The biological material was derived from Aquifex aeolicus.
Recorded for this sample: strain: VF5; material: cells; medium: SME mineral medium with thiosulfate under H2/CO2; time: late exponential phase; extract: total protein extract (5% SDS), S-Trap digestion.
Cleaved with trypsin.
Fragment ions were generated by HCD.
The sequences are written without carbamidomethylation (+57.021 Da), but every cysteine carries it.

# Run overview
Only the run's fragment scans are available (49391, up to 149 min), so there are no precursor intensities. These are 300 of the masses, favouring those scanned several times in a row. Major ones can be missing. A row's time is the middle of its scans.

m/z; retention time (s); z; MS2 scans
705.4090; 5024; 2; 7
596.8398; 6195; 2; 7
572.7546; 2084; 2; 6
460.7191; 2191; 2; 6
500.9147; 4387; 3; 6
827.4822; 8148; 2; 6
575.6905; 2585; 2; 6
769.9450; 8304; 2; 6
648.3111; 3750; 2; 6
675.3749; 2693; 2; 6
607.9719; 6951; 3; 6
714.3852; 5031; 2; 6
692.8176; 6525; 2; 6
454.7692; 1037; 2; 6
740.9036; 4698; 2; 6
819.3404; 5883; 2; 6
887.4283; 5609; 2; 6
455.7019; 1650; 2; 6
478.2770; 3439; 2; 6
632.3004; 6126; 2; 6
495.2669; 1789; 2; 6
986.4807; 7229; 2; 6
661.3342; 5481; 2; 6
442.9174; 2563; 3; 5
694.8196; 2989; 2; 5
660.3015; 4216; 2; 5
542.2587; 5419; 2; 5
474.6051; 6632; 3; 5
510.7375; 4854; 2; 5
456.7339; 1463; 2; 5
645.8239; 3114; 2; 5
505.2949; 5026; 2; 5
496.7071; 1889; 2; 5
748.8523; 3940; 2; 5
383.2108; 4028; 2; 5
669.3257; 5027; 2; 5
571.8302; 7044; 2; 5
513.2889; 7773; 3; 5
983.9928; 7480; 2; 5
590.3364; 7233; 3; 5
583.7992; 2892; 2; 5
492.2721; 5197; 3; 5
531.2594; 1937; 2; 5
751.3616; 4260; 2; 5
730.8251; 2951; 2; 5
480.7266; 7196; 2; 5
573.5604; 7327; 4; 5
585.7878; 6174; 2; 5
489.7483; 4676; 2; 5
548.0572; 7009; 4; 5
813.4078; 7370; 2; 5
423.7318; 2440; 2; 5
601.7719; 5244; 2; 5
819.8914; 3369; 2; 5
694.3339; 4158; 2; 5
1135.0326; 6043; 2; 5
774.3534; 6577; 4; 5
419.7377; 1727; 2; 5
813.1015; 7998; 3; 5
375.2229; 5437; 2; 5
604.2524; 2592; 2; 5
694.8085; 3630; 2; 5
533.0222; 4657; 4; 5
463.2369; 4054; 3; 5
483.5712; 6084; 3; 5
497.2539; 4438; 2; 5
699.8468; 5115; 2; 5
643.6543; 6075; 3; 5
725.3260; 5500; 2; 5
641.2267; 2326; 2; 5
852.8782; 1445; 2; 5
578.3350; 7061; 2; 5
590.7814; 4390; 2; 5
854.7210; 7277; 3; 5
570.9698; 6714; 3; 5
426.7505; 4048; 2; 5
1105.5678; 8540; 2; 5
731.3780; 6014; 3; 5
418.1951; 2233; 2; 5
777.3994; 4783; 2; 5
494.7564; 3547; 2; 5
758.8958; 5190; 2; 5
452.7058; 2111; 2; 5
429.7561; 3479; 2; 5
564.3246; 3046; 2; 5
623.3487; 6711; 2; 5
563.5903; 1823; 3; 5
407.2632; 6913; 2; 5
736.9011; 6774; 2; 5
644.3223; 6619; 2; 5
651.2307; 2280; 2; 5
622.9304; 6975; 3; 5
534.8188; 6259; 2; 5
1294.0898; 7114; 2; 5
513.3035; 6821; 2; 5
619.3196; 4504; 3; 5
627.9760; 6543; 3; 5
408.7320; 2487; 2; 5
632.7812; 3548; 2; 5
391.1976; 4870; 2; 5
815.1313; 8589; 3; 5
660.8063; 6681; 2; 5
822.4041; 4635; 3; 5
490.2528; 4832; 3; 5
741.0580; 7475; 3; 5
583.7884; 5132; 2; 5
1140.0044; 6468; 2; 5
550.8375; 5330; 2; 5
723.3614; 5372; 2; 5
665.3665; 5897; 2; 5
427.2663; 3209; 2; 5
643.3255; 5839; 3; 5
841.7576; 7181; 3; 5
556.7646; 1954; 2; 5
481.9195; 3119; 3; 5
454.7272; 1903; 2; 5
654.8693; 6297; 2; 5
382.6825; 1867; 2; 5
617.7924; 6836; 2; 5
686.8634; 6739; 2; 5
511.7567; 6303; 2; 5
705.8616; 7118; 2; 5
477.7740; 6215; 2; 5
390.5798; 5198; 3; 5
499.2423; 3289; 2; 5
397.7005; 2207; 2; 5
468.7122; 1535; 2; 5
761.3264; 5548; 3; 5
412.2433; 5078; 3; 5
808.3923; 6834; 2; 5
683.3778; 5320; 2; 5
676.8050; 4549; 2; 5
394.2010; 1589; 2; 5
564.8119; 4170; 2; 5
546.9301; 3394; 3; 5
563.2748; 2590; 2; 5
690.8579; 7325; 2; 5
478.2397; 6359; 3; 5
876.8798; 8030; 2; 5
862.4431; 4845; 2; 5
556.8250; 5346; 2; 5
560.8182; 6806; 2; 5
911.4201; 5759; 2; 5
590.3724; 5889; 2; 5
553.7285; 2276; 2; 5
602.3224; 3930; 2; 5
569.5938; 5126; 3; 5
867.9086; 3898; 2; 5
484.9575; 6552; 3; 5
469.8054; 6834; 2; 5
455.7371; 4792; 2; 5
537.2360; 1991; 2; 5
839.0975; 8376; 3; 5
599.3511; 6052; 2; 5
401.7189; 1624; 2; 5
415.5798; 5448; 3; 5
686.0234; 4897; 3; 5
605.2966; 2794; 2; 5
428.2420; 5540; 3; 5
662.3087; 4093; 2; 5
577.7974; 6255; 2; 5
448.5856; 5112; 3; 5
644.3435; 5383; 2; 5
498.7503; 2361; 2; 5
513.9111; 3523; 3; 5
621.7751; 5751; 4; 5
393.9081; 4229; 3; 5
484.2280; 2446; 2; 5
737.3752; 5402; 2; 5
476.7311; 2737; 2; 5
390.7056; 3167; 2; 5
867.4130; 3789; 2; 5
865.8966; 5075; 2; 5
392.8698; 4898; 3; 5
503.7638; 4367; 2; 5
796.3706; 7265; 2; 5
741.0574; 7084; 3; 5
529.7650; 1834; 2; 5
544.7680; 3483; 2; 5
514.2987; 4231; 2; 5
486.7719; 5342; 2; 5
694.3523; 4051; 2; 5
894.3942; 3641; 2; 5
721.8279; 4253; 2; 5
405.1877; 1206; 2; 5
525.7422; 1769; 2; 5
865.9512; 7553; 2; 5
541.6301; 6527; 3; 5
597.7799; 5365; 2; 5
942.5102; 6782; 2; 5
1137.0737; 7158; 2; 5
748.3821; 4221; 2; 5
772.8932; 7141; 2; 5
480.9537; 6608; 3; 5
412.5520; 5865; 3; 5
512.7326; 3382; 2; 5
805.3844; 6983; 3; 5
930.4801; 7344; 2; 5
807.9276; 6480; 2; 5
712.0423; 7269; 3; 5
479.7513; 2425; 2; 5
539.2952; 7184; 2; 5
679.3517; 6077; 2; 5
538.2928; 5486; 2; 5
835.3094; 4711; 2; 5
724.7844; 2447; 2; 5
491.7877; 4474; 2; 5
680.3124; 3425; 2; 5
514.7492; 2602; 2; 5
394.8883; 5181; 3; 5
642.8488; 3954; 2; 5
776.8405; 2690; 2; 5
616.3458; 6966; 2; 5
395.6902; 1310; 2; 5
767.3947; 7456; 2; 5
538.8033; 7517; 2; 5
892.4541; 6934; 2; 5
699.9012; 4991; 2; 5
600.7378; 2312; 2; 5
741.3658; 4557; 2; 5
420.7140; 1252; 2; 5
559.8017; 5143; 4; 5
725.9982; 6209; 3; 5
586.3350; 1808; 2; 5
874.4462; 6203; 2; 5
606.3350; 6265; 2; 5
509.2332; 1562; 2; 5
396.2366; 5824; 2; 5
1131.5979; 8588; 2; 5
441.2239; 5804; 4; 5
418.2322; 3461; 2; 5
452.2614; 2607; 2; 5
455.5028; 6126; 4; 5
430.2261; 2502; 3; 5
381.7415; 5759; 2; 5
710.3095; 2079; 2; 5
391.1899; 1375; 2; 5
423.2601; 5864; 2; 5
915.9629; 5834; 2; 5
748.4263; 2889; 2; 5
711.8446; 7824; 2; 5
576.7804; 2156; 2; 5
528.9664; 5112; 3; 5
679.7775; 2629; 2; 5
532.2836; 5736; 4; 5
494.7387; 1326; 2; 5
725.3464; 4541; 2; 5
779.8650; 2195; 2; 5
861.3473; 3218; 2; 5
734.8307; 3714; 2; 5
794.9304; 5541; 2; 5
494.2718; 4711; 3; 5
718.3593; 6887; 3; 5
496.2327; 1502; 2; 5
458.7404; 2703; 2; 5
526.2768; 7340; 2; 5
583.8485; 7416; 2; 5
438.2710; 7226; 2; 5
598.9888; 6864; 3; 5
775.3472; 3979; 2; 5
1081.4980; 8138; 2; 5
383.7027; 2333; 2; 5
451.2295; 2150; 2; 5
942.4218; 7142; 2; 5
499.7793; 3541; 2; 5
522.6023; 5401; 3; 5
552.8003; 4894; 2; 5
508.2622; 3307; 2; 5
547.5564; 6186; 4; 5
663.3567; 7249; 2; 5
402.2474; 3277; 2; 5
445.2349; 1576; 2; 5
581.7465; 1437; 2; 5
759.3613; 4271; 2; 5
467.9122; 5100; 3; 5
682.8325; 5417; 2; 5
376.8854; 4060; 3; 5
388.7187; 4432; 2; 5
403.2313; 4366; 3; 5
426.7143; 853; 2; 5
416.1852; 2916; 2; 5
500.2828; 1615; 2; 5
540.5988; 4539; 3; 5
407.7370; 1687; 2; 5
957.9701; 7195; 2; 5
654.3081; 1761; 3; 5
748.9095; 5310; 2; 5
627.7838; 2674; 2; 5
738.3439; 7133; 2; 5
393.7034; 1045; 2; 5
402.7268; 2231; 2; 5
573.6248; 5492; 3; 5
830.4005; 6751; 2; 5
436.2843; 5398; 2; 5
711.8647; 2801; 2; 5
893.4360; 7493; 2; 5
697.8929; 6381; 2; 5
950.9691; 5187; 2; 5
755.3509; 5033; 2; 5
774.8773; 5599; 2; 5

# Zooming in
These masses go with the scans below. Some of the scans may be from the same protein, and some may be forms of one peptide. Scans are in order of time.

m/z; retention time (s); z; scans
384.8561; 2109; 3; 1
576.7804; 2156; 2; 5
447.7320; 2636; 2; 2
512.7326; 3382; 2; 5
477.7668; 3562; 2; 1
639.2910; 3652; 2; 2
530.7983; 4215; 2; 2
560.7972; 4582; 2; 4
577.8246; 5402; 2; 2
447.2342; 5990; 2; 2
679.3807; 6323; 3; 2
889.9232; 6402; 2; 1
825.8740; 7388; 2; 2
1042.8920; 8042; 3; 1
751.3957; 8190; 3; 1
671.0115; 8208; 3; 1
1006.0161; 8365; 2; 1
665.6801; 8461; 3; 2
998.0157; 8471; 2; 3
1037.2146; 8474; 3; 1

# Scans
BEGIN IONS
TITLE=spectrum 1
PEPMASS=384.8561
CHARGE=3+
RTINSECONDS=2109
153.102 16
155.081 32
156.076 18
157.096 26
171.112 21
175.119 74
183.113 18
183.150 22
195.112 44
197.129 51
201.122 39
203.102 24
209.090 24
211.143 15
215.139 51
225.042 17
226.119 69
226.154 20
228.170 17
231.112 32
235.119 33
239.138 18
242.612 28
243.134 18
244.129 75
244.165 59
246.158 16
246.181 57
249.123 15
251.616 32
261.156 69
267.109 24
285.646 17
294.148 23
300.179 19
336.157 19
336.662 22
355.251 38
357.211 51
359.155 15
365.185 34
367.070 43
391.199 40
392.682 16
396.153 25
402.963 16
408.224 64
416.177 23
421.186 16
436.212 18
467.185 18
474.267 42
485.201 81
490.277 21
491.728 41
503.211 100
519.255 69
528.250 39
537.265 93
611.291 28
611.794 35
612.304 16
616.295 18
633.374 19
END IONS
Peak identities:
y2 261.156
y3 408.224
y4 537.265
b2 244.129
b3 359.155
b4 416.177
b5 503.211
b6 616.295
y3-NH3 391.199
y4-H2O 519.255
b2-H2O 226.119
b5-H2O 485.201
Proposed peptide: KDDGSIEFNK - very high

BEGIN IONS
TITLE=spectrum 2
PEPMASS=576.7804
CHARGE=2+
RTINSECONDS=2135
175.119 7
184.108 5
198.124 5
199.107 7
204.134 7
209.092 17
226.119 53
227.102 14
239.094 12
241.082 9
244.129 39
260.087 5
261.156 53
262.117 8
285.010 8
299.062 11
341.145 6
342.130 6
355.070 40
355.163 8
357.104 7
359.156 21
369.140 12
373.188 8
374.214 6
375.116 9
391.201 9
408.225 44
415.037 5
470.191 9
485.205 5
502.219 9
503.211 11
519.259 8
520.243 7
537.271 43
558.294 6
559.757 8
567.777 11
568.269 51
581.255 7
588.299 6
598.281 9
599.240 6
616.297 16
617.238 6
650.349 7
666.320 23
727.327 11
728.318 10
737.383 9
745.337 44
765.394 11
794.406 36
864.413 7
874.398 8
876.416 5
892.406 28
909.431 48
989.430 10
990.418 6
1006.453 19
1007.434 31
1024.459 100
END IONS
Same neutral mass as scan 1, in a different charge state and at about the same time. Recurring here: scan 1's b2, b3, b5, b6, y2, y3 and y4.
Peak identities:
y2 261.156
y3 408.225
y4 537.271
y5 650.349
y6 737.383
y7 794.406
y8 909.431
y9 1024.459
b2 244.129
b3 359.156
b5 503.211
b6 616.297
b7 745.337
b8 892.406
b9 1006.453
y3-NH3 391.201
y4-H2O 519.259
y4-NH3 520.243
y9-NH3 1007.434
b2-H2O 226.119
b2-NH3 227.102
b3-H2O 341.145
b3-NH3 342.130
b5-H2O 485.205
b6-H2O 598.281
b7-H2O 727.327
b8-H2O 874.398
b9-NH3 989.430
a6 588.299
a8 864.413
prec-H2O^2+ 567.777
prec-NH3^2+ 568.269
int(DGS) 260.087
int(FN) 262.117
int(DDGS) 375.116
Proposed peptide: KDDGSIEFNK - very high

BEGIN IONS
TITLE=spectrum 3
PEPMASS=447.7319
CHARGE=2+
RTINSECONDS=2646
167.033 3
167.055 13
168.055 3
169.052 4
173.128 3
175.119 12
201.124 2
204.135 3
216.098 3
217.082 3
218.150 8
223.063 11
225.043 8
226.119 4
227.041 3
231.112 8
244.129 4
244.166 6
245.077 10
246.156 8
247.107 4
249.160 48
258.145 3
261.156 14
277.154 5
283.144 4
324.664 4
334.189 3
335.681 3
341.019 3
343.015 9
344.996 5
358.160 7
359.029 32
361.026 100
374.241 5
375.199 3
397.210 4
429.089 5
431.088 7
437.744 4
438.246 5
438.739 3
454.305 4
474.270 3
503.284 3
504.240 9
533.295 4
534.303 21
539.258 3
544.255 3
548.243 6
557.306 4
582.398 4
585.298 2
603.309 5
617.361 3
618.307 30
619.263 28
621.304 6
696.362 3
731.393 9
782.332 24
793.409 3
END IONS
Peak identities:
y2 261.156
y3 374.241
y4 503.284
y5 618.307
y6 731.393
b2 277.154
y2-NH3 244.129
a2 249.160
int(IDE) 358.160
Proposed peptide: YIDEINK - very high

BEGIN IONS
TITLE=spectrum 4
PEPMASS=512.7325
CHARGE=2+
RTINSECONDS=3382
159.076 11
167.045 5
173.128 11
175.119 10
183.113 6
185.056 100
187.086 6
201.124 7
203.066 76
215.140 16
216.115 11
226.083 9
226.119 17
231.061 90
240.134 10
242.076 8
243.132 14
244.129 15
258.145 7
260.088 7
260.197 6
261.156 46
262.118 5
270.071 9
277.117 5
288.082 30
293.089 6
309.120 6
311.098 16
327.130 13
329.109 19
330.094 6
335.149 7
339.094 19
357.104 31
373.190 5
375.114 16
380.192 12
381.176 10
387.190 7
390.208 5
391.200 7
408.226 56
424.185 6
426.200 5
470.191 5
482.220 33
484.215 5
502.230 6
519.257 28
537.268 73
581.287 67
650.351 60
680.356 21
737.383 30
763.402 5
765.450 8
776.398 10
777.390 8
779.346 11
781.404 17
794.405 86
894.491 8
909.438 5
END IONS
Relative to scan 2, this peptide measures about 128.10 Da lighter. The peaks in common include scan 2's y2, y3, y4, y5, y6, y7 and y8. Moved by the same mass: that scan's b3 to 231.061 (b2 here), b5 to 375.114 (b4 here).
Peak identities:
y2 261.156
y3 408.226
y4 537.268
y5 650.351
y6 737.383
y7 794.405
y8 909.438
b2 231.061
b3 288.082
b4 375.114
y2-NH3 244.129
y3-NH3 391.200
y4-H2O 519.257
y7-H2O 776.398
b3-H2O 270.071
b4-H2O 357.104
b5-H2O 470.191
a2 203.066
a3 260.088
int(SI-CO) 173.128
int(SI-H2O) 183.113
int(SI) 201.124
int(IE-CO) 215.140
int(GSI-H2O) 240.134
int(IE) 243.132
int(GSI) 258.145
int(FN) 262.118
int(EF) 277.117
int(GSIE) 387.190
Proposed peptide: DDGSIEFNK - very high
Another precursor seems to contribute: ENTVVFCR, 2+, precursor 512.75. Ions: y1 175.119, y2 335.149, y3 482.220, y4 581.287, y5 680.356, y6 781.404

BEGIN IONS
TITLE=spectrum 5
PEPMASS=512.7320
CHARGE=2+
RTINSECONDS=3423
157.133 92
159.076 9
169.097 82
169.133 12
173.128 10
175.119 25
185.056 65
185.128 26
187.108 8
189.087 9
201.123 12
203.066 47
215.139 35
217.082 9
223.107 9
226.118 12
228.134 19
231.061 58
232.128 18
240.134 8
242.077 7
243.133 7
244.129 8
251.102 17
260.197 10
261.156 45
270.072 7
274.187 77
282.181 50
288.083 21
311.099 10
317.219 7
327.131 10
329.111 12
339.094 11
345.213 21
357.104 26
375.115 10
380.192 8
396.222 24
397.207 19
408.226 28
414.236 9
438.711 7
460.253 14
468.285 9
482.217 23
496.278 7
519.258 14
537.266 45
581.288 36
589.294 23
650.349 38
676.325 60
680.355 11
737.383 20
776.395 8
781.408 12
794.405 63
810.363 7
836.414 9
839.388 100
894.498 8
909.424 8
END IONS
The same precursor as scan 4. Shared peaks include scan 4's b4, y2, y3, y4, y5, y6, y7 and y8.
Peak identities:
y2 261.156
y3 408.226
y4 537.266
y5 650.349
y6 737.383
y7 794.405
y8 909.424
b2 231.061
b3 288.083
b4 375.115
y2-NH3 244.129
y4-H2O 519.258
y7-H2O 776.395
b3-H2O 270.072
b4-H2O 357.104
a2 203.066
Proposed peptide: DDGSIEFNK - very high

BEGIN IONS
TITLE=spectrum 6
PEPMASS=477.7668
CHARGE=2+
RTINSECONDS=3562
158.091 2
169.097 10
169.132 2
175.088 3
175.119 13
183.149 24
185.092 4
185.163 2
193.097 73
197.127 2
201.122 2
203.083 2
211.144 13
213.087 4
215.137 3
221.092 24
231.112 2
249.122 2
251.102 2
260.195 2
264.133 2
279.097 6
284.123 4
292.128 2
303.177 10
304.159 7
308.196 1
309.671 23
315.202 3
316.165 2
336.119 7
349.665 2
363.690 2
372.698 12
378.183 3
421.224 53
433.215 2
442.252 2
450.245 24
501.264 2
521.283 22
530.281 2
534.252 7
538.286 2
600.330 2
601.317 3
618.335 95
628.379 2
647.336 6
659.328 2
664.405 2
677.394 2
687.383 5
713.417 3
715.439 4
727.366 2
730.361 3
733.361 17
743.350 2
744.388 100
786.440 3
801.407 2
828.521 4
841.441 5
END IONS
Peak identities:
y1 175.119
y2 304.159
y4 534.252
y5 647.336
y6 744.388
y6^2+ 372.698
y7 841.441
y7^2+ 421.224
b2 211.144
b3 308.196
y1-NH3 158.091
y6-NH3 727.366
y6-H2O^2+ 363.690
a2 183.149
int(PPLTE) 538.286
Proposed peptide: LPPLTEER - very high

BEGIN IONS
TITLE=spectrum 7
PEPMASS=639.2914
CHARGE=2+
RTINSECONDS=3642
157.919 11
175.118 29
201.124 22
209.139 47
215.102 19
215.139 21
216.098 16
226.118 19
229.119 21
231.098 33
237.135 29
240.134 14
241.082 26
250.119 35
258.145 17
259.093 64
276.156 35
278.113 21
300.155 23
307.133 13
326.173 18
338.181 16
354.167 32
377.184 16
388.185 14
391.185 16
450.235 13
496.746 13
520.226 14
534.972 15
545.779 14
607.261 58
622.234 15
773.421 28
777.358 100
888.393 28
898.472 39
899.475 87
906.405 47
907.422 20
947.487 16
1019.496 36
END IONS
Peak identities:
y2 276.156
y3 391.185
y4 520.226
y5 607.261
y7 777.358
y8 906.405
y9 1019.496
b2 259.093
y2-H2O 258.145
y8-H2O 888.393
b2-H2O 241.082
b3-H2O 354.167
a2 231.098
int(IS) 201.124
int(LEG) 300.155
Proposed peptide: EELEGISEDEK - very high

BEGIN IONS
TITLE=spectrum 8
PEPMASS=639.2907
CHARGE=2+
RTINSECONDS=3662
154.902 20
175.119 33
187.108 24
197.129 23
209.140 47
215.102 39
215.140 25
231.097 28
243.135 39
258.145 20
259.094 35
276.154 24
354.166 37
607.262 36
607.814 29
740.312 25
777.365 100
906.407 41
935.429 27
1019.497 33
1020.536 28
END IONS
Same precursor as scan 7 and at about the same time. Recurring here: scan 7's b2, y2, y5, y7, y8 and y9.
Peak identities:
y2 276.154
y5 607.262
y7 777.365
y8 906.407
y9 1019.497
b2 259.094
y2-H2O 258.145
b3-H2O 354.166
a2 231.097
int(EL-CO) 215.140
int(EL) 243.135
Proposed peptide: EELEGISEDEK - very high

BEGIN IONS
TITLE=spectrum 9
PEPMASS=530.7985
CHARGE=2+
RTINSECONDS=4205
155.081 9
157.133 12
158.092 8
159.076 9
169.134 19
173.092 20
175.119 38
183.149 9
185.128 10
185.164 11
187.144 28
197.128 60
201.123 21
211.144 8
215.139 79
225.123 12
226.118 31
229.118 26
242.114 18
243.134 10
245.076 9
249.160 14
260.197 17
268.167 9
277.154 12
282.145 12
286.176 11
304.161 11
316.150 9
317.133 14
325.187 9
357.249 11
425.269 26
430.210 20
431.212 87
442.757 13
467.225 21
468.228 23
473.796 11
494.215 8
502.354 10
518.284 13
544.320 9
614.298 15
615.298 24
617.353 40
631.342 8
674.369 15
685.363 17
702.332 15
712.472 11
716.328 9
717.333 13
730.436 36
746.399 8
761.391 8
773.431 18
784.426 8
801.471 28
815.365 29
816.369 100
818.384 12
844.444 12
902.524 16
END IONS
Peak identities:
y2 260.197
y4 518.284
y5 617.353
y6 730.436
y7 801.471
y8 902.524
b2 159.076
y8-H2O^2+ 442.757
b3-H2O 242.114
Proposed peptide: ASTALVEEIK - very high

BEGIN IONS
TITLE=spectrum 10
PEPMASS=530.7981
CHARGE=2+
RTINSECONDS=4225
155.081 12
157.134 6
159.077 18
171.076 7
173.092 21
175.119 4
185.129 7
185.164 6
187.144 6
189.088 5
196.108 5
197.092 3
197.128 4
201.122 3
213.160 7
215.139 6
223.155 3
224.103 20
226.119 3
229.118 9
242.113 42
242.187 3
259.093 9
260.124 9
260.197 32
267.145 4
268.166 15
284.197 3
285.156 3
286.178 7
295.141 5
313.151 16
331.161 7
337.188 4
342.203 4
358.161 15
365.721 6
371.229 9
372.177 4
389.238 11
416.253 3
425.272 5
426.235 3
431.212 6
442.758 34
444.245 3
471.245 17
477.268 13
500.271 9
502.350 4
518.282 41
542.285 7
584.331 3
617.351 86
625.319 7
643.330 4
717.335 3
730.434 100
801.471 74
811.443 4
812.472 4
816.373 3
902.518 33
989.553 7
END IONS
Same precursor as scan 9 and at about the same time. Shared peaks include scan 9's b2, y2, y4, y5, y6, y7 and y8.
Peak identities:
y2 260.197
y3 389.238
y4 518.282
y5 617.351
y6 730.434
y6^2+ 365.721
y7 801.471
y8 902.518
y9 989.553
b2 159.077
b3 260.124
b4 331.161
b5 444.245
y2-H2O 242.187
y3-H2O 371.229
y4-H2O 500.271
y8-H2O^2+ 442.758
b3-H2O 242.113
b4-H2O 313.151
b5-H2O 426.235
a5 416.253
int(TA-H2O) 155.081
int(AL-CO) 157.134
int(ST-H2O) 171.076
int(TA) 173.092
int(AL) 185.129
int(LV-CO) 185.164
int(ST) 189.088
int(VE-CO) 201.122
int(LV) 213.160
int(VE) 229.118
int(EE) 259.093
int(TAL-H2O) 268.166
int(ALV) 284.197
int(TAL) 286.178
int(LVE) 342.203
int(VEE) 358.161
int(EEI) 372.177
int(LVEE) 471.245
Proposed peptide: ASTALVEEIK - very high

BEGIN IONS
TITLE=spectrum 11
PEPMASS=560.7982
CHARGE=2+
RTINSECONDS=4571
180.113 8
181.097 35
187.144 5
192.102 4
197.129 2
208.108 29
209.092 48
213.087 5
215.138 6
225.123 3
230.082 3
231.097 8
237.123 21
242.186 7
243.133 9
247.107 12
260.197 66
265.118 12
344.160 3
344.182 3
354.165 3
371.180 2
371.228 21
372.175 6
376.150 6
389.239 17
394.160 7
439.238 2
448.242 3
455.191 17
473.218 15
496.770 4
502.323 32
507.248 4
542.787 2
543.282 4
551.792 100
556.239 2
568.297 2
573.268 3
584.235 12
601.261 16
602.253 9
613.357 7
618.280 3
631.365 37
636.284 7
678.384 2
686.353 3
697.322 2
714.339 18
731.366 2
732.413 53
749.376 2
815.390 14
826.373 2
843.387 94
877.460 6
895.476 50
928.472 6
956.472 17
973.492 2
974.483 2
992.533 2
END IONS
Peak identities:
y2 260.197
y3 389.239
y4 502.323
y5 631.365
y6 732.413
y7 895.476
y7^2+ 448.242
y8 992.533
y8^2+ 496.770
b8 974.483
y2-H2O 242.186
y3-H2O 371.228
y5-H2O 613.357
y7-H2O 877.460
y7-H2O^2+ 439.238
b2-H2O 208.108
b2-NH3 209.092
b5-H2O 601.261
b6-H2O 714.339
b7-H2O 843.387
b8-H2O 956.472
prec-H2O^2+ 551.792
int(TE-H2O) 213.087
int(EI-CO) 215.138
int(EI-H2O) 225.123
int(TE) 231.097
int(YT-CO) 237.123
int(EI) 243.133
int(YT-H2O) 247.107
int(YT) 265.118
int(TEI) 344.182
int(EIE-H2O) 354.165
int(EIE) 372.175
int(YTE-H2O) 376.150
int(YTE) 394.160
int(YTEI) 507.248
Proposed peptide: QPYTEIEIK - very high

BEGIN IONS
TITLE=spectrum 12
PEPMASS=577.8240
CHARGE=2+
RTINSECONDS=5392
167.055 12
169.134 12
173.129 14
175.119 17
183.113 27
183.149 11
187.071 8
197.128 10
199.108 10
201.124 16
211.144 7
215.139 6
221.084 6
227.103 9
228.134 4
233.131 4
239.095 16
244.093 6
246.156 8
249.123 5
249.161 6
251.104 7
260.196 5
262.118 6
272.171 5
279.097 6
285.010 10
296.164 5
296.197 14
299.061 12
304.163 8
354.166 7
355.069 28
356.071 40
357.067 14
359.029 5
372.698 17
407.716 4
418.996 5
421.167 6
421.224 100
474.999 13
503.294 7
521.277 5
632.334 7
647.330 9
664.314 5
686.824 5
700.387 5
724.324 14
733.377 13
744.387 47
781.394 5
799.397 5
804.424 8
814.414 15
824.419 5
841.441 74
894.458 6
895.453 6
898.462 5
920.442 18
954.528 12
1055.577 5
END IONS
Compared with scan 6, the neutral mass is about 200.11 Da heavier. Recurring here: scan 6's y1, y2, y5, y6, y6^2+, y7 and y7^2+.
Peak identities:
y1 175.119
y2 304.163
y5 647.330
y6 744.387
y6^2+ 372.698
y7 841.441
y7^2+ 421.224
y8 954.528
y9 1055.577
b2 201.124
y7-NH3 824.419
b2-H2O 183.113
b3-H2O 296.197
a2 173.129
int(LP-CO) 183.149
int(TL-H2O) 197.128
int(LP) 211.144
int(TL) 215.139
Proposed peptide: VTLPPLTEER - very high

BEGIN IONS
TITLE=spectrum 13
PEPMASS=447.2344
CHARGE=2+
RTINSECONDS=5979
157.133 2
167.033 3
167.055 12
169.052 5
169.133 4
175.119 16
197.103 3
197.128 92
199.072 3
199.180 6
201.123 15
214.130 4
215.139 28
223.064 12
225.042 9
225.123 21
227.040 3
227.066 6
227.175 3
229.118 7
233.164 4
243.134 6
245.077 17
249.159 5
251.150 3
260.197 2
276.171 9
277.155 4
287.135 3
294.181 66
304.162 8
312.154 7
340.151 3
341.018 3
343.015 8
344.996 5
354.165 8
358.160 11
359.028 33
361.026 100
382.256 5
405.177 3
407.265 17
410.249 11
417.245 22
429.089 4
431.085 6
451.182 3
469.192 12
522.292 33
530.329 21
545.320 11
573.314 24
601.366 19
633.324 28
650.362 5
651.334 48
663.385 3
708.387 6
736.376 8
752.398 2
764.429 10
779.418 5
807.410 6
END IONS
Peak identities:
y2 294.181
y3 407.265
y4 522.292
y5 651.334
b2 243.134
y2-H2O 276.171
y2-NH3 277.155
y5-H2O 633.324
b2-H2O 225.123
b3-H2O 354.165
b4-H2O 469.192
a2 215.139
int(LED-H2O) 340.151
int(LED) 358.160
Proposed peptide: ELEDIFK - very high

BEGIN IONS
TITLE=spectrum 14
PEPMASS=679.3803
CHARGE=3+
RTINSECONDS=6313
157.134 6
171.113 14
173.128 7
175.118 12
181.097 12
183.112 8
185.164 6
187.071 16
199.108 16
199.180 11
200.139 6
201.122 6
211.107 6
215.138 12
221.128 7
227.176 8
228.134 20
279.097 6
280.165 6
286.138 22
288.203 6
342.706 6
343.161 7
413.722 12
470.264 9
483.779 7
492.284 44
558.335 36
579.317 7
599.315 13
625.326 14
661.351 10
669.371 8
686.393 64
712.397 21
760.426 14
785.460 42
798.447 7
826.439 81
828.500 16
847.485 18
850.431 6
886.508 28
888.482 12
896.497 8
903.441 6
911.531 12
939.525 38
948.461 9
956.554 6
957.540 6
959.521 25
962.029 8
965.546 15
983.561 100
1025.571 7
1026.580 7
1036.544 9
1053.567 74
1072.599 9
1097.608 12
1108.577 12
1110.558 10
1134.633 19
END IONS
Peak identities:
y1 175.118
y2 288.203
y5 558.335
y6 686.393
y7 785.460
y8 886.508
y9 983.561
y9^2+ 492.284
y10 1097.608
b5 599.315
b6 712.397
b7 826.439
b7^2+ 413.722
b8 939.525
b9 1053.567
y6-NH3 669.371
y9-H2O 965.546
b9-NH3 1036.544
a2 157.134
a7 798.447
a8 911.531
a9 1025.571
int(PT-CO) 171.113
int(TV-CO) 173.128
int(PT-H2O) 181.097
int(TV-H2O) 183.112
int(PT) 199.108
int(LN-CO) 200.139
int(TV) 201.122
int(LN) 228.134
a9 M+1 1026.580
Proposed peptide: AIREELNLNPTVQGNVIR - very high

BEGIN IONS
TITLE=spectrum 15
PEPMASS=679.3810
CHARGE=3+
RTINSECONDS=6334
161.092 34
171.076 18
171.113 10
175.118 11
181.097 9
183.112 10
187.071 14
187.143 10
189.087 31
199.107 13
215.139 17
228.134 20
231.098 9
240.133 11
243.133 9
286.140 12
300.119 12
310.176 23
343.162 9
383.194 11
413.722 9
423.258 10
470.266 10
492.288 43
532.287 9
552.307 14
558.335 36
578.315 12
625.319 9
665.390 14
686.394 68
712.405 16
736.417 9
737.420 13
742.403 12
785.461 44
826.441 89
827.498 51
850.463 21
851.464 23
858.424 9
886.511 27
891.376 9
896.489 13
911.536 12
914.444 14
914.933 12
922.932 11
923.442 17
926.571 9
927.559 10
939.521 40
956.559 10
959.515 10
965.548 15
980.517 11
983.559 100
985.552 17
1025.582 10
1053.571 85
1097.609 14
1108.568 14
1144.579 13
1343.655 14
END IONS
The same precursor as scan 14 and at about the same time. The peaks in common include scan 14's y1, y5, y6, y7, y8, y9, y9^2+ and y10.
Peak identities:
y1 175.118
y5 558.335
y6 686.394
y7 785.461
y8 886.511
y9 983.559
y9^2+ 492.288
y10 1097.609
b4 470.266
b6 712.405
b7 826.441
b7^2+ 413.722
b8 939.521
b9 1053.571
y9-H2O 965.548
a8 911.536
int(PT-CO) 171.113
int(PT-H2O) 181.097
int(PT) 199.107
int(EL-CO) 215.139
int(LN) 228.134
int(EL) 243.133
Proposed peptide: AIREELNLNPTVQGNVIR - very high

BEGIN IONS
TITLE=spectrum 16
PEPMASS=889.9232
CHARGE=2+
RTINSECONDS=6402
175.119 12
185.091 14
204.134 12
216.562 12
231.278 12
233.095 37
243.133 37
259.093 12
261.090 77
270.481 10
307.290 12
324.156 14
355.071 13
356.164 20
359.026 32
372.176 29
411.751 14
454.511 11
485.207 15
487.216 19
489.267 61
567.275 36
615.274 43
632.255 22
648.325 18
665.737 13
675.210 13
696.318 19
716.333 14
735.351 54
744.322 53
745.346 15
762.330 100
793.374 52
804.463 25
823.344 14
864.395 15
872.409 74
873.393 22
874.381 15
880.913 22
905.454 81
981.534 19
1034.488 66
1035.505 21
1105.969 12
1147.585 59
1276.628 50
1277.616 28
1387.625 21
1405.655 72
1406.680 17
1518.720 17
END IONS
Peak identities:
y5 648.325
y6 735.351
y8 905.454
y9 1034.488
y10 1147.585
y11 1276.628
y12 1405.655
b2 261.090
b5 632.255
b6 745.346
b7 874.381
b3-H2O 356.164
b4-H2O 485.207
a2 233.095
prec-H2O^2+ 880.913
int(IEE) 372.176
Proposed peptide: EMIEELEGISEDEKK - very high

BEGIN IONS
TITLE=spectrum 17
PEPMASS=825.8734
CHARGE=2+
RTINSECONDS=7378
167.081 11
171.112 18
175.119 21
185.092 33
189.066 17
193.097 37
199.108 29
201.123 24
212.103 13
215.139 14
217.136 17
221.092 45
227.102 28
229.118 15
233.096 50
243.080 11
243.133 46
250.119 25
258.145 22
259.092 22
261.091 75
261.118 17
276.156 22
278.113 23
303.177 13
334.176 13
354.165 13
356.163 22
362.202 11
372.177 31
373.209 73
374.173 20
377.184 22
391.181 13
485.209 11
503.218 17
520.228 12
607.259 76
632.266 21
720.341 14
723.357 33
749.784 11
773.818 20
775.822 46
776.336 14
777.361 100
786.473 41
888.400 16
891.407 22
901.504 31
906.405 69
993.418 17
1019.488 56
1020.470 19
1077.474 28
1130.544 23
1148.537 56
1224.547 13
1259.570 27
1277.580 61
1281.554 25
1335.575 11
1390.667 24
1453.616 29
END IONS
Against scan 16, this peptide measures about 128.10 Da lighter. The peaks in common include scan 16's b2 and b5. Moved by the same mass: scan 16's y5 to 520.228 (y4 here), y6 to 607.259 (y5 here), y8 to 777.361 (y7 here), y9 to 906.405 (y8 here), y10 to 1019.488 (y9 here).
Peak identities:
y2 276.156
y3 391.181
y4 520.228
y5 607.259
y6 720.341
y7 777.361
y8 906.405
y9 1019.488
y10 1148.537
y11 1277.580
y12 1390.667
b2 261.091
b3 374.173
b4 503.218
b5 632.266
y2-H2O 258.145
y8-H2O 888.400
y11-H2O 1259.570
b2-H2O 243.080
b3-H2O 356.163
b4-H2O 485.209
a2 233.096
int(GI) 171.112
int(IS) 201.123
int(IE-CO) 215.139
int(IE) 243.133
int(EE) 259.092
int(IEE-H2O) 354.165
int(IEE) 372.177
Proposed peptide: EMIEELEGISEDEK - very high

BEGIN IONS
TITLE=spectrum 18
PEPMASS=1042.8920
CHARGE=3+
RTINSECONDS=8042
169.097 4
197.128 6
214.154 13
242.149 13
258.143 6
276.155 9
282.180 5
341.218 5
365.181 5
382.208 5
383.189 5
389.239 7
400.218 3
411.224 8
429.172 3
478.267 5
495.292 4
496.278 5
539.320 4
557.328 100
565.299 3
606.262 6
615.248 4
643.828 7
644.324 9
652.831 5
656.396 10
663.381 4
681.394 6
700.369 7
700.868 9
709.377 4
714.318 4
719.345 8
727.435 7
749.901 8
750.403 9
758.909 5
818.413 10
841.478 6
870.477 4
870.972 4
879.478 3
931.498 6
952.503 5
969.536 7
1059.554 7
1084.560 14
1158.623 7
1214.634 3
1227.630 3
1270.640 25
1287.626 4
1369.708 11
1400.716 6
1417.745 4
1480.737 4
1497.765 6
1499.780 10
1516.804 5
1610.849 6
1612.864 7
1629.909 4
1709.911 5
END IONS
Peak identities:
y2 276.155
y3 389.239
y5 557.328
y6 656.396
y7 727.435
y8 841.478
y9 969.536
y10 1084.560
y11 1270.640
y12 1369.708
y13 1497.765
y14 1610.849
y15 1709.911
y21^2+ 1214.634
b2 242.149
b4 400.218
b12^2+ 652.831
b13 1417.745
b13^2+ 709.377
b14 1516.804
b14^2+ 758.909
b16^2+ 879.478
y2-H2O 258.143
y5-H2O 539.320
y9-NH3 952.503
y13-NH3 1480.737
b4-H2O 382.208
b4-NH3 383.189
b5-H2O 495.292
b5-NH3 496.278
b7-H2O 681.394
b12-NH3 1287.626
b12-H2O^2+ 643.828
b12-NH3^2+ 644.324
b13-NH3 1400.716
b13-H2O^2+ 700.369
b13-NH3^2+ 700.868
b14-H2O^2+ 749.901
b15-NH3 1612.864
b16-H2O^2+ 870.477
b16-NH3^2+ 870.972
b22-NH3^2+ 1227.630
a2 214.154
int(PA) 169.097
int(VP) 197.128
int(PAI) 282.180
int(QIV) 341.218
int(PAIE) 411.224
int(DQNA) 429.172
int(PEHNQ) 606.262
int(PEHNQI) 719.345
b14-H2O^2+ M+1 750.403
Proposed peptide: QLGTISVPEHNQIVIQVWDQNAVPAIEK - very high

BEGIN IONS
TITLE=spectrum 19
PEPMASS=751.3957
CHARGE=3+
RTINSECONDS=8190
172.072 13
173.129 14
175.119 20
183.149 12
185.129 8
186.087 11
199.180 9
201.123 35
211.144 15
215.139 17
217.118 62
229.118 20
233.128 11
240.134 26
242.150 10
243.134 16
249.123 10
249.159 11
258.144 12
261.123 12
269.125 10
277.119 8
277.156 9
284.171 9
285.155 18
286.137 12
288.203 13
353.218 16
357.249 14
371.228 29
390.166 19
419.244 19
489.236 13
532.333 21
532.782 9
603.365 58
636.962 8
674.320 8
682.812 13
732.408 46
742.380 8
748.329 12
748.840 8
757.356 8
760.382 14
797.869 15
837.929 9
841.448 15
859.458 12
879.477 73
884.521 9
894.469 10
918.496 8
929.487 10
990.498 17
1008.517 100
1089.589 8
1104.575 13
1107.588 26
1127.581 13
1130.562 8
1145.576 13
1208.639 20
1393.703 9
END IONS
Peak identities:
y1 175.119
y2 288.203
y3 419.244
y4 532.333
y5 603.365
y6 732.408
y7 879.477
y8 1008.517
y9 1107.588
y10 1208.639
y12 1393.703
b2 258.144
b3 371.228
b6 760.382
b7 859.458
b10 1145.576
y8-H2O 990.498
b2-H2O 240.134
b3-H2O 353.218
b6-H2O 742.380
b7-H2O 841.448
b10-H2O 1127.581
int(TV-CO) 173.129
int(LP-CO) 183.149
int(AL) 185.129
int(GQ) 186.087
int(TV) 201.123
int(LP) 211.144
int(EV) 229.118
int(PY-CO) 233.128
int(EF-CO) 249.123
int(PY) 261.123
int(EF) 277.119
int(VGQ) 285.155
int(EVG) 286.137
int(PYE) 390.166
int(PYEV) 489.236
int(PYEVGQ) 674.320
Proposed peptide: EKLPYEVGQTVEFEALMLR - very high

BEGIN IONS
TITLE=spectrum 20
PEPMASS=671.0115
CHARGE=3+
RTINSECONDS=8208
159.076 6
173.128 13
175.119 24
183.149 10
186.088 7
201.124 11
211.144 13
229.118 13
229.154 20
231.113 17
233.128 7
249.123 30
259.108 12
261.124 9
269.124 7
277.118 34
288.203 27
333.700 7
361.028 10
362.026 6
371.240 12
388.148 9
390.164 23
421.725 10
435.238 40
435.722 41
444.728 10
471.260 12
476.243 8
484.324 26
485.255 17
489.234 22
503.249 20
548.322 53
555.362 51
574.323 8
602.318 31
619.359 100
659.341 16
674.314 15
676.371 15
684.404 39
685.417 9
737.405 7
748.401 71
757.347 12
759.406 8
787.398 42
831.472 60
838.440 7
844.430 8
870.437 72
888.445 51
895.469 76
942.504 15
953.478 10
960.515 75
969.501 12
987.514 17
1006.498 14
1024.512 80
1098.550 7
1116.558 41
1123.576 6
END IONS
Peak identities:
y1 175.119
y2 288.203
y3 435.238
y4 548.322
y5 619.359
y6 748.401
y7 895.469
y8 1024.512
y9 1123.576
b2 211.144
b4 503.249
b5 602.318
b6 659.341
b7 787.398
b8 888.445
b9 987.514
b10 1116.558
y3-CH4SO 371.240
y4-CH4SO 484.324
y5-CH4SO 555.362
y6-CH4SO 684.404
y7-CH4SO 831.472
y8-CH4SO 960.515
y8-H2O 1006.498
b8-H2O 870.437
b9-H2O 969.501
b10-H2O 1098.550
a2 183.149
a5 574.323
a7 759.406
int(TV-CO) 173.128
int(GQ) 186.088
int(TV) 201.124
int(EV) 229.118
int(PY-CO) 233.128
int(EF-CO) 249.123
int(EF-H2O) 259.108
int(PY) 261.124
int(EF) 277.118
int(PYE) 390.164
int(PYEV) 489.234
int(PYEVGQ) 674.314
Proposed peptide: LPYEVGQTVEFEALM[+15.9949]LR - very high

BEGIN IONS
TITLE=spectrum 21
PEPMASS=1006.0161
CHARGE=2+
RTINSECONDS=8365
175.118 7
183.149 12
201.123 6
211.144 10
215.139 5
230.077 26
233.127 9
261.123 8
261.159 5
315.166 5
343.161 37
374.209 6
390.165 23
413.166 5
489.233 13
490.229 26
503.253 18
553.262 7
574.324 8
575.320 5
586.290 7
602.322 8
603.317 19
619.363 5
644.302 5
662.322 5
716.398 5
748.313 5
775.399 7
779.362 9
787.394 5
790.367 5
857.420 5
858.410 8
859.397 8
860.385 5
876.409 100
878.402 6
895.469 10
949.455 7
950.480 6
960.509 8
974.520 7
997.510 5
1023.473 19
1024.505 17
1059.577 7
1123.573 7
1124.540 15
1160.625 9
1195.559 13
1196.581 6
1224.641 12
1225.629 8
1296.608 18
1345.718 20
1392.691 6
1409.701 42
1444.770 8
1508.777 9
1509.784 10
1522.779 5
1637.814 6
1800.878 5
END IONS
Same neutral mass as scan 20, in a different charge state, but 3 min later. Recurring here: that scan's b4, b5, b7, y1, y5, y7, y8 and y9.
Peak identities:
y1 175.118
y5 619.363
y7 895.469
y8 1024.505
y9 1123.573
y10 1224.641
y12 1409.701
y13 1508.777
y14 1637.814
y15 1800.878
y16^2+ 949.455
b2 211.144
b3 374.209
b4 503.253
b5 602.322
b7 787.394
b12 1392.691
y8-CH4SO 960.509
y9-CH4SO 1059.577
y10-CH4SO 1160.625
y13-CH4SO 1444.770
a2 183.149
a5 574.324
prec-NH3^2+ 997.510
int(PYE) 390.165
int(PYEV) 489.233
y13 M+1 1509.784
Proposed peptide: LPYEVGQTVEFEALM[+15.9949]LR - very high

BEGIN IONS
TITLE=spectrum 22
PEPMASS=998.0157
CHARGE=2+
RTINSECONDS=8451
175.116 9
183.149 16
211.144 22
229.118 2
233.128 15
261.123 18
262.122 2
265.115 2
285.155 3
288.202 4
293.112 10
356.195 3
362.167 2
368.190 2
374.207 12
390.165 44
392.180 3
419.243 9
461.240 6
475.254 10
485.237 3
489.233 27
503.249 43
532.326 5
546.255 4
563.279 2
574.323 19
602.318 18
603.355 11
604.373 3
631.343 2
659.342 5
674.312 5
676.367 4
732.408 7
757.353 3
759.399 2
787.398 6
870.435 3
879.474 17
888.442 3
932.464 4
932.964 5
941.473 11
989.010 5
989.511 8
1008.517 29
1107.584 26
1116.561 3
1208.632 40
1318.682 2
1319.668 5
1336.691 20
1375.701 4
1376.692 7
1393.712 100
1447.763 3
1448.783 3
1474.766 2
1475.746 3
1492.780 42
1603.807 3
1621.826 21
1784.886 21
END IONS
Relative to scan 20, the neutral mass is about 16.00 Da lighter. The peaks in common include scan 20's b4, b5, b6, b7, b8, b10, y1 and y2. Moved by the same mass: scan 20's y3 to 419.243, y4 to 532.326, y6 to 732.408, y7 to 879.474, y8 to 1008.517.
Peak identities:
y1 175.116
y2 288.202
y3 419.243
y4 532.326
y6 732.408
y7 879.474
y8 1008.517
y9 1107.584
y10 1208.632
y11 1336.691
y12 1393.712
y13 1492.780
y14 1621.826
y15 1784.886
y16^2+ 941.473
b2 211.144
b3 374.207
b4 503.249
b5 602.318
b6 659.342
b7 787.398
b8 888.442
b10 1116.561
y11-H2O 1318.682
y11-NH3 1319.668
y12-H2O 1375.701
y12-NH3 1376.692
y13-H2O 1474.766
y13-NH3 1475.746
y14-H2O 1603.807
y16-H2O^2+ 932.464
y16-NH3^2+ 932.964
b3-H2O 356.195
b4-H2O 485.237
b8-H2O 870.435
a2 183.149
a4 475.254
a5 574.323
a6 631.343
a7 759.399
prec-H2O^2+ 989.010
int(EV) 229.118
int(PY-CO) 233.128
int(PY) 261.123
int(VGQ) 285.155
int(YE) 293.112
int(PYE) 390.165
int(YEV) 392.180
int(FEAL) 461.240
int(PYEV) 489.233
int(PYEVG) 546.255
int(PYEVGQ) 674.312
prec-H2O^2+ M+1 989.511
Proposed peptide: LPYEVGQTVEFEALMLR - very high

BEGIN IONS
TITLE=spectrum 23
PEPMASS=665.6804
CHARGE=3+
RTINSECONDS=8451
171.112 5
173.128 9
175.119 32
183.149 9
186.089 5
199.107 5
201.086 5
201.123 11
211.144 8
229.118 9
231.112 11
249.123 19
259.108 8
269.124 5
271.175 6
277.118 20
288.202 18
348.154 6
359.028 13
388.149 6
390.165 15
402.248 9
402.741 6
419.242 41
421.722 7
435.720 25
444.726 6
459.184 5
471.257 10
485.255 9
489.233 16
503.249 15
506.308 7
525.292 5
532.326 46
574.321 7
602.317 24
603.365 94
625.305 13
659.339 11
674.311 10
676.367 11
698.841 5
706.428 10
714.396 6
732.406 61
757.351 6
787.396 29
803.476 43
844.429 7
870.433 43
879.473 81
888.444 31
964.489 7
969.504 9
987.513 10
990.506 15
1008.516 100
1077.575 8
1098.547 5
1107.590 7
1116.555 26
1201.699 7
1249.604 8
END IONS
The same neutral mass as scan 22, at another charge and at about the same time. The peaks in common include that scan's y1, y2, y3, y4, y6, y7, y8 and y9.
Peak identities:
y1 175.119
y2 288.202
y3 419.242
y4 532.326
y5 603.365
y6 732.406
y7 879.473
y8 1008.516
y9 1107.590
b2 211.144
b4 503.249
b5 602.317
b6 659.339
b7 787.396
b8 888.444
b9 987.513
b10 1116.555
y2-NH3 271.175
y6-H2O 714.396
y8-H2O 990.506
b8-H2O 870.433
b9-H2O 969.504
b10-H2O 1098.547
a2 183.149
a5 574.321
int(TV-CO) 173.128
int(GQ) 186.089
int(EA) 201.086
int(TV) 201.123
int(EV) 229.118
int(EF-CO) 249.123
int(EF-H2O) 259.108
int(EF) 277.118
int(FEA) 348.154
int(PYE) 390.165
int(PYEV) 489.233
int(PYEVGQ) 674.311
Proposed peptide: LPYEVGQTVEFEALMLR - very high

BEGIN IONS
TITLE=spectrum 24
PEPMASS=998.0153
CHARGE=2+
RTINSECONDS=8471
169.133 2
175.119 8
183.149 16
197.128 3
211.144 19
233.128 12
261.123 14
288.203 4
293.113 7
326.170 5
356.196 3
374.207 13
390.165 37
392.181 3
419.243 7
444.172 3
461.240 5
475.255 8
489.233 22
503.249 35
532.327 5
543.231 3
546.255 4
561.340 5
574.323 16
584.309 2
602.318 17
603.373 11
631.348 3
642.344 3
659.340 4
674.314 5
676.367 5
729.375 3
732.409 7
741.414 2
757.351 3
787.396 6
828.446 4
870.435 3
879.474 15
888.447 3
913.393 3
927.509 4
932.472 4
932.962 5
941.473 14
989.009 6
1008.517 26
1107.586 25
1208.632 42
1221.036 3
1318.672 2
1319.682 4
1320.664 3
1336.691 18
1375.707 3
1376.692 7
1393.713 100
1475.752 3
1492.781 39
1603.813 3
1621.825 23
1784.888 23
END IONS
The same precursor as scan 22 and at about the same time. Recurring here: that scan's y9, y10, y11, y12, y13, y14, y15 and y16^2+.
Peak identities:
y1 175.119
y2 288.203
y3 419.243
y4 532.327
y6 732.409
y7 879.474
y8 1008.517
y9 1107.586
y10 1208.632
y11 1336.691
y12 1393.713
y13 1492.781
y14 1621.825
y15 1784.888
y16^2+ 941.473
b2 211.144
b3 374.207
b4 503.249
b5 602.318
b6 659.340
b7 787.396
b8 888.447
y11-H2O 1318.672
y12-H2O 1375.707
y12-NH3 1376.692
y13-NH3 1475.752
y14-H2O 1603.813
y16-H2O^2+ 932.472
y16-NH3^2+ 932.962
b3-H2O 356.196
b5-H2O 584.309
b8-H2O 870.435
a2 183.149
a4 475.255
a5 574.323
a6 631.348
prec-H2O^2+ 989.009
int(PY-CO) 233.128
int(PY) 261.123
int(YE) 293.113
int(PYE) 390.165
int(YEV) 392.181
int(FEAL) 461.240
int(PYEV) 489.233
int(PYEVG) 546.255
int(PYEVGQ) 674.314
Proposed peptide: LPYEVGQTVEFEALMLR - very high

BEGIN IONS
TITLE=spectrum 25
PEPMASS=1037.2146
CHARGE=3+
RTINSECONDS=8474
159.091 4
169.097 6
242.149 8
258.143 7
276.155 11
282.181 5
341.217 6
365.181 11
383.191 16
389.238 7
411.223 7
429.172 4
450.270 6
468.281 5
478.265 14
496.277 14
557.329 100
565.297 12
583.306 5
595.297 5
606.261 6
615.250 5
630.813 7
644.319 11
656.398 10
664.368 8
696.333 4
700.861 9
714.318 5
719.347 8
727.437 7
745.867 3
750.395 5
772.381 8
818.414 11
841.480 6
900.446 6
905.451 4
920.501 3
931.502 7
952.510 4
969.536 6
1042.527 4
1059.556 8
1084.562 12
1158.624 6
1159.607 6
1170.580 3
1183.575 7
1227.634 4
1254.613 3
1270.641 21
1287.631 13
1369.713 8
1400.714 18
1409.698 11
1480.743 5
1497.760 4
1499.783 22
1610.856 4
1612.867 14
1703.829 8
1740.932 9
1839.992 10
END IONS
Relative to scan 18, this peptide measures about 17.03 Da lighter. The peaks in common include that scan's y7, y8, y9, y10, y11, y12, y13 and y14. Moved by the same mass, divided by the ion's charge: scan 18's b4 to 383.191, b12^2+ to 644.319, b13 to 1400.714, b13^2+ to 700.861, b14 to 1499.783.
Peak identities:
y2 276.155
y3 389.238
y5 557.329
y6 656.398
y7 727.437
y8 841.480
y9 969.536
y10 1084.562
y11 1270.641
y12 1369.713
y13 1497.760
y14 1610.856
b4 383.191
b5 496.277
b6 583.306
b12 1287.631
b12^2+ 644.319
b13 1400.714
b13^2+ 700.861
b14 1499.783
b14^2+ 750.395
b15 1612.867
b16 1740.932
b17 1839.992
b17^2+ 920.501
b22^2+ 1227.634
y2-H2O 258.143
y9-NH3 952.510
y13-NH3 1480.743
b4-H2O 365.181
b5-H2O 478.265
b6-H2O 565.297
b7-H2O 664.368
a5 468.281
int(PA) 169.097
int(QI) 242.149
int(PAI) 282.181
int(QIV) 341.217
int(PAIE) 411.223
int(DQNA) 429.172
int(PEHNQ) 606.261
int(PEHNQI) 719.347
imm W 159.091
Proposed peptide: [-17.0265]-QLGTISVPEHNQIVIQVWDQNAVPAIEK - very high

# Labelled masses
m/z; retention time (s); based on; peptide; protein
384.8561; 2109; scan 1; KDDGSIEFNK; rplU
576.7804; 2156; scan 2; KDDGSIEFNK; rplU
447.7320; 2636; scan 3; YIDEINK; frr
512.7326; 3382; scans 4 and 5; DDGSIEFNK; rplU
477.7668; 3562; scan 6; LPPLTEER; frr
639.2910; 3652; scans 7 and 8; EELEGISEDEK; frr
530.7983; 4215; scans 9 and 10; ASTALVEEIK; frr
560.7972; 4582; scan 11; QPYTEIEIK; rplU
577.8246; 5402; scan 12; VTLPPLTEER; frr
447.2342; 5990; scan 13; ELEDIFK; frr
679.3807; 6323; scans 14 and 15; AIREELNLNPTVQGNVIR; frr
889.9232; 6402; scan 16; EMIEELEGISEDEKK; frr
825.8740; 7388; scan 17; EMIEELEGISEDEK; frr
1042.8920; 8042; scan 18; QLGTISVPEHNQIVIQVWDQNAVPAIEK; frr
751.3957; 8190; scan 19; EKLPYEVGQTVEFEALMLR; rplU
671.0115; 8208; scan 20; LPYEVGQTVEFEALM[+15.9949]LR; rplU
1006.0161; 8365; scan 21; LPYEVGQTVEFEALM[+15.9949]LR; rplU
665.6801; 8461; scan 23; LPYEVGQTVEFEALMLR; rplU
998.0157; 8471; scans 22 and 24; LPYEVGQTVEFEALMLR; rplU
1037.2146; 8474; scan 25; [-17.0265]-QLGTISVPEHNQIVIQVWDQNAVPAIEK; frr

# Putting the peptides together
- Scans 1, 2, 4, 5, 11, 19, 20, 21, 22, 23 and 24: 5 peptides of Large ribosomal subunit protein bL21 (rplU, O67560). These scans cover residues 23-51 and 86-94 of its 98 residues.
- Scans 3, 6, 7, 8, 9, 10, 12, 13, 14, 15, 16, 17, 18 and 25: 10 peptides of Ribosome-recycling factor (frr, O66928). These scans cover residues 4-10, 35-44, 56-111, 139-153 and 166-172 of its 184 residues.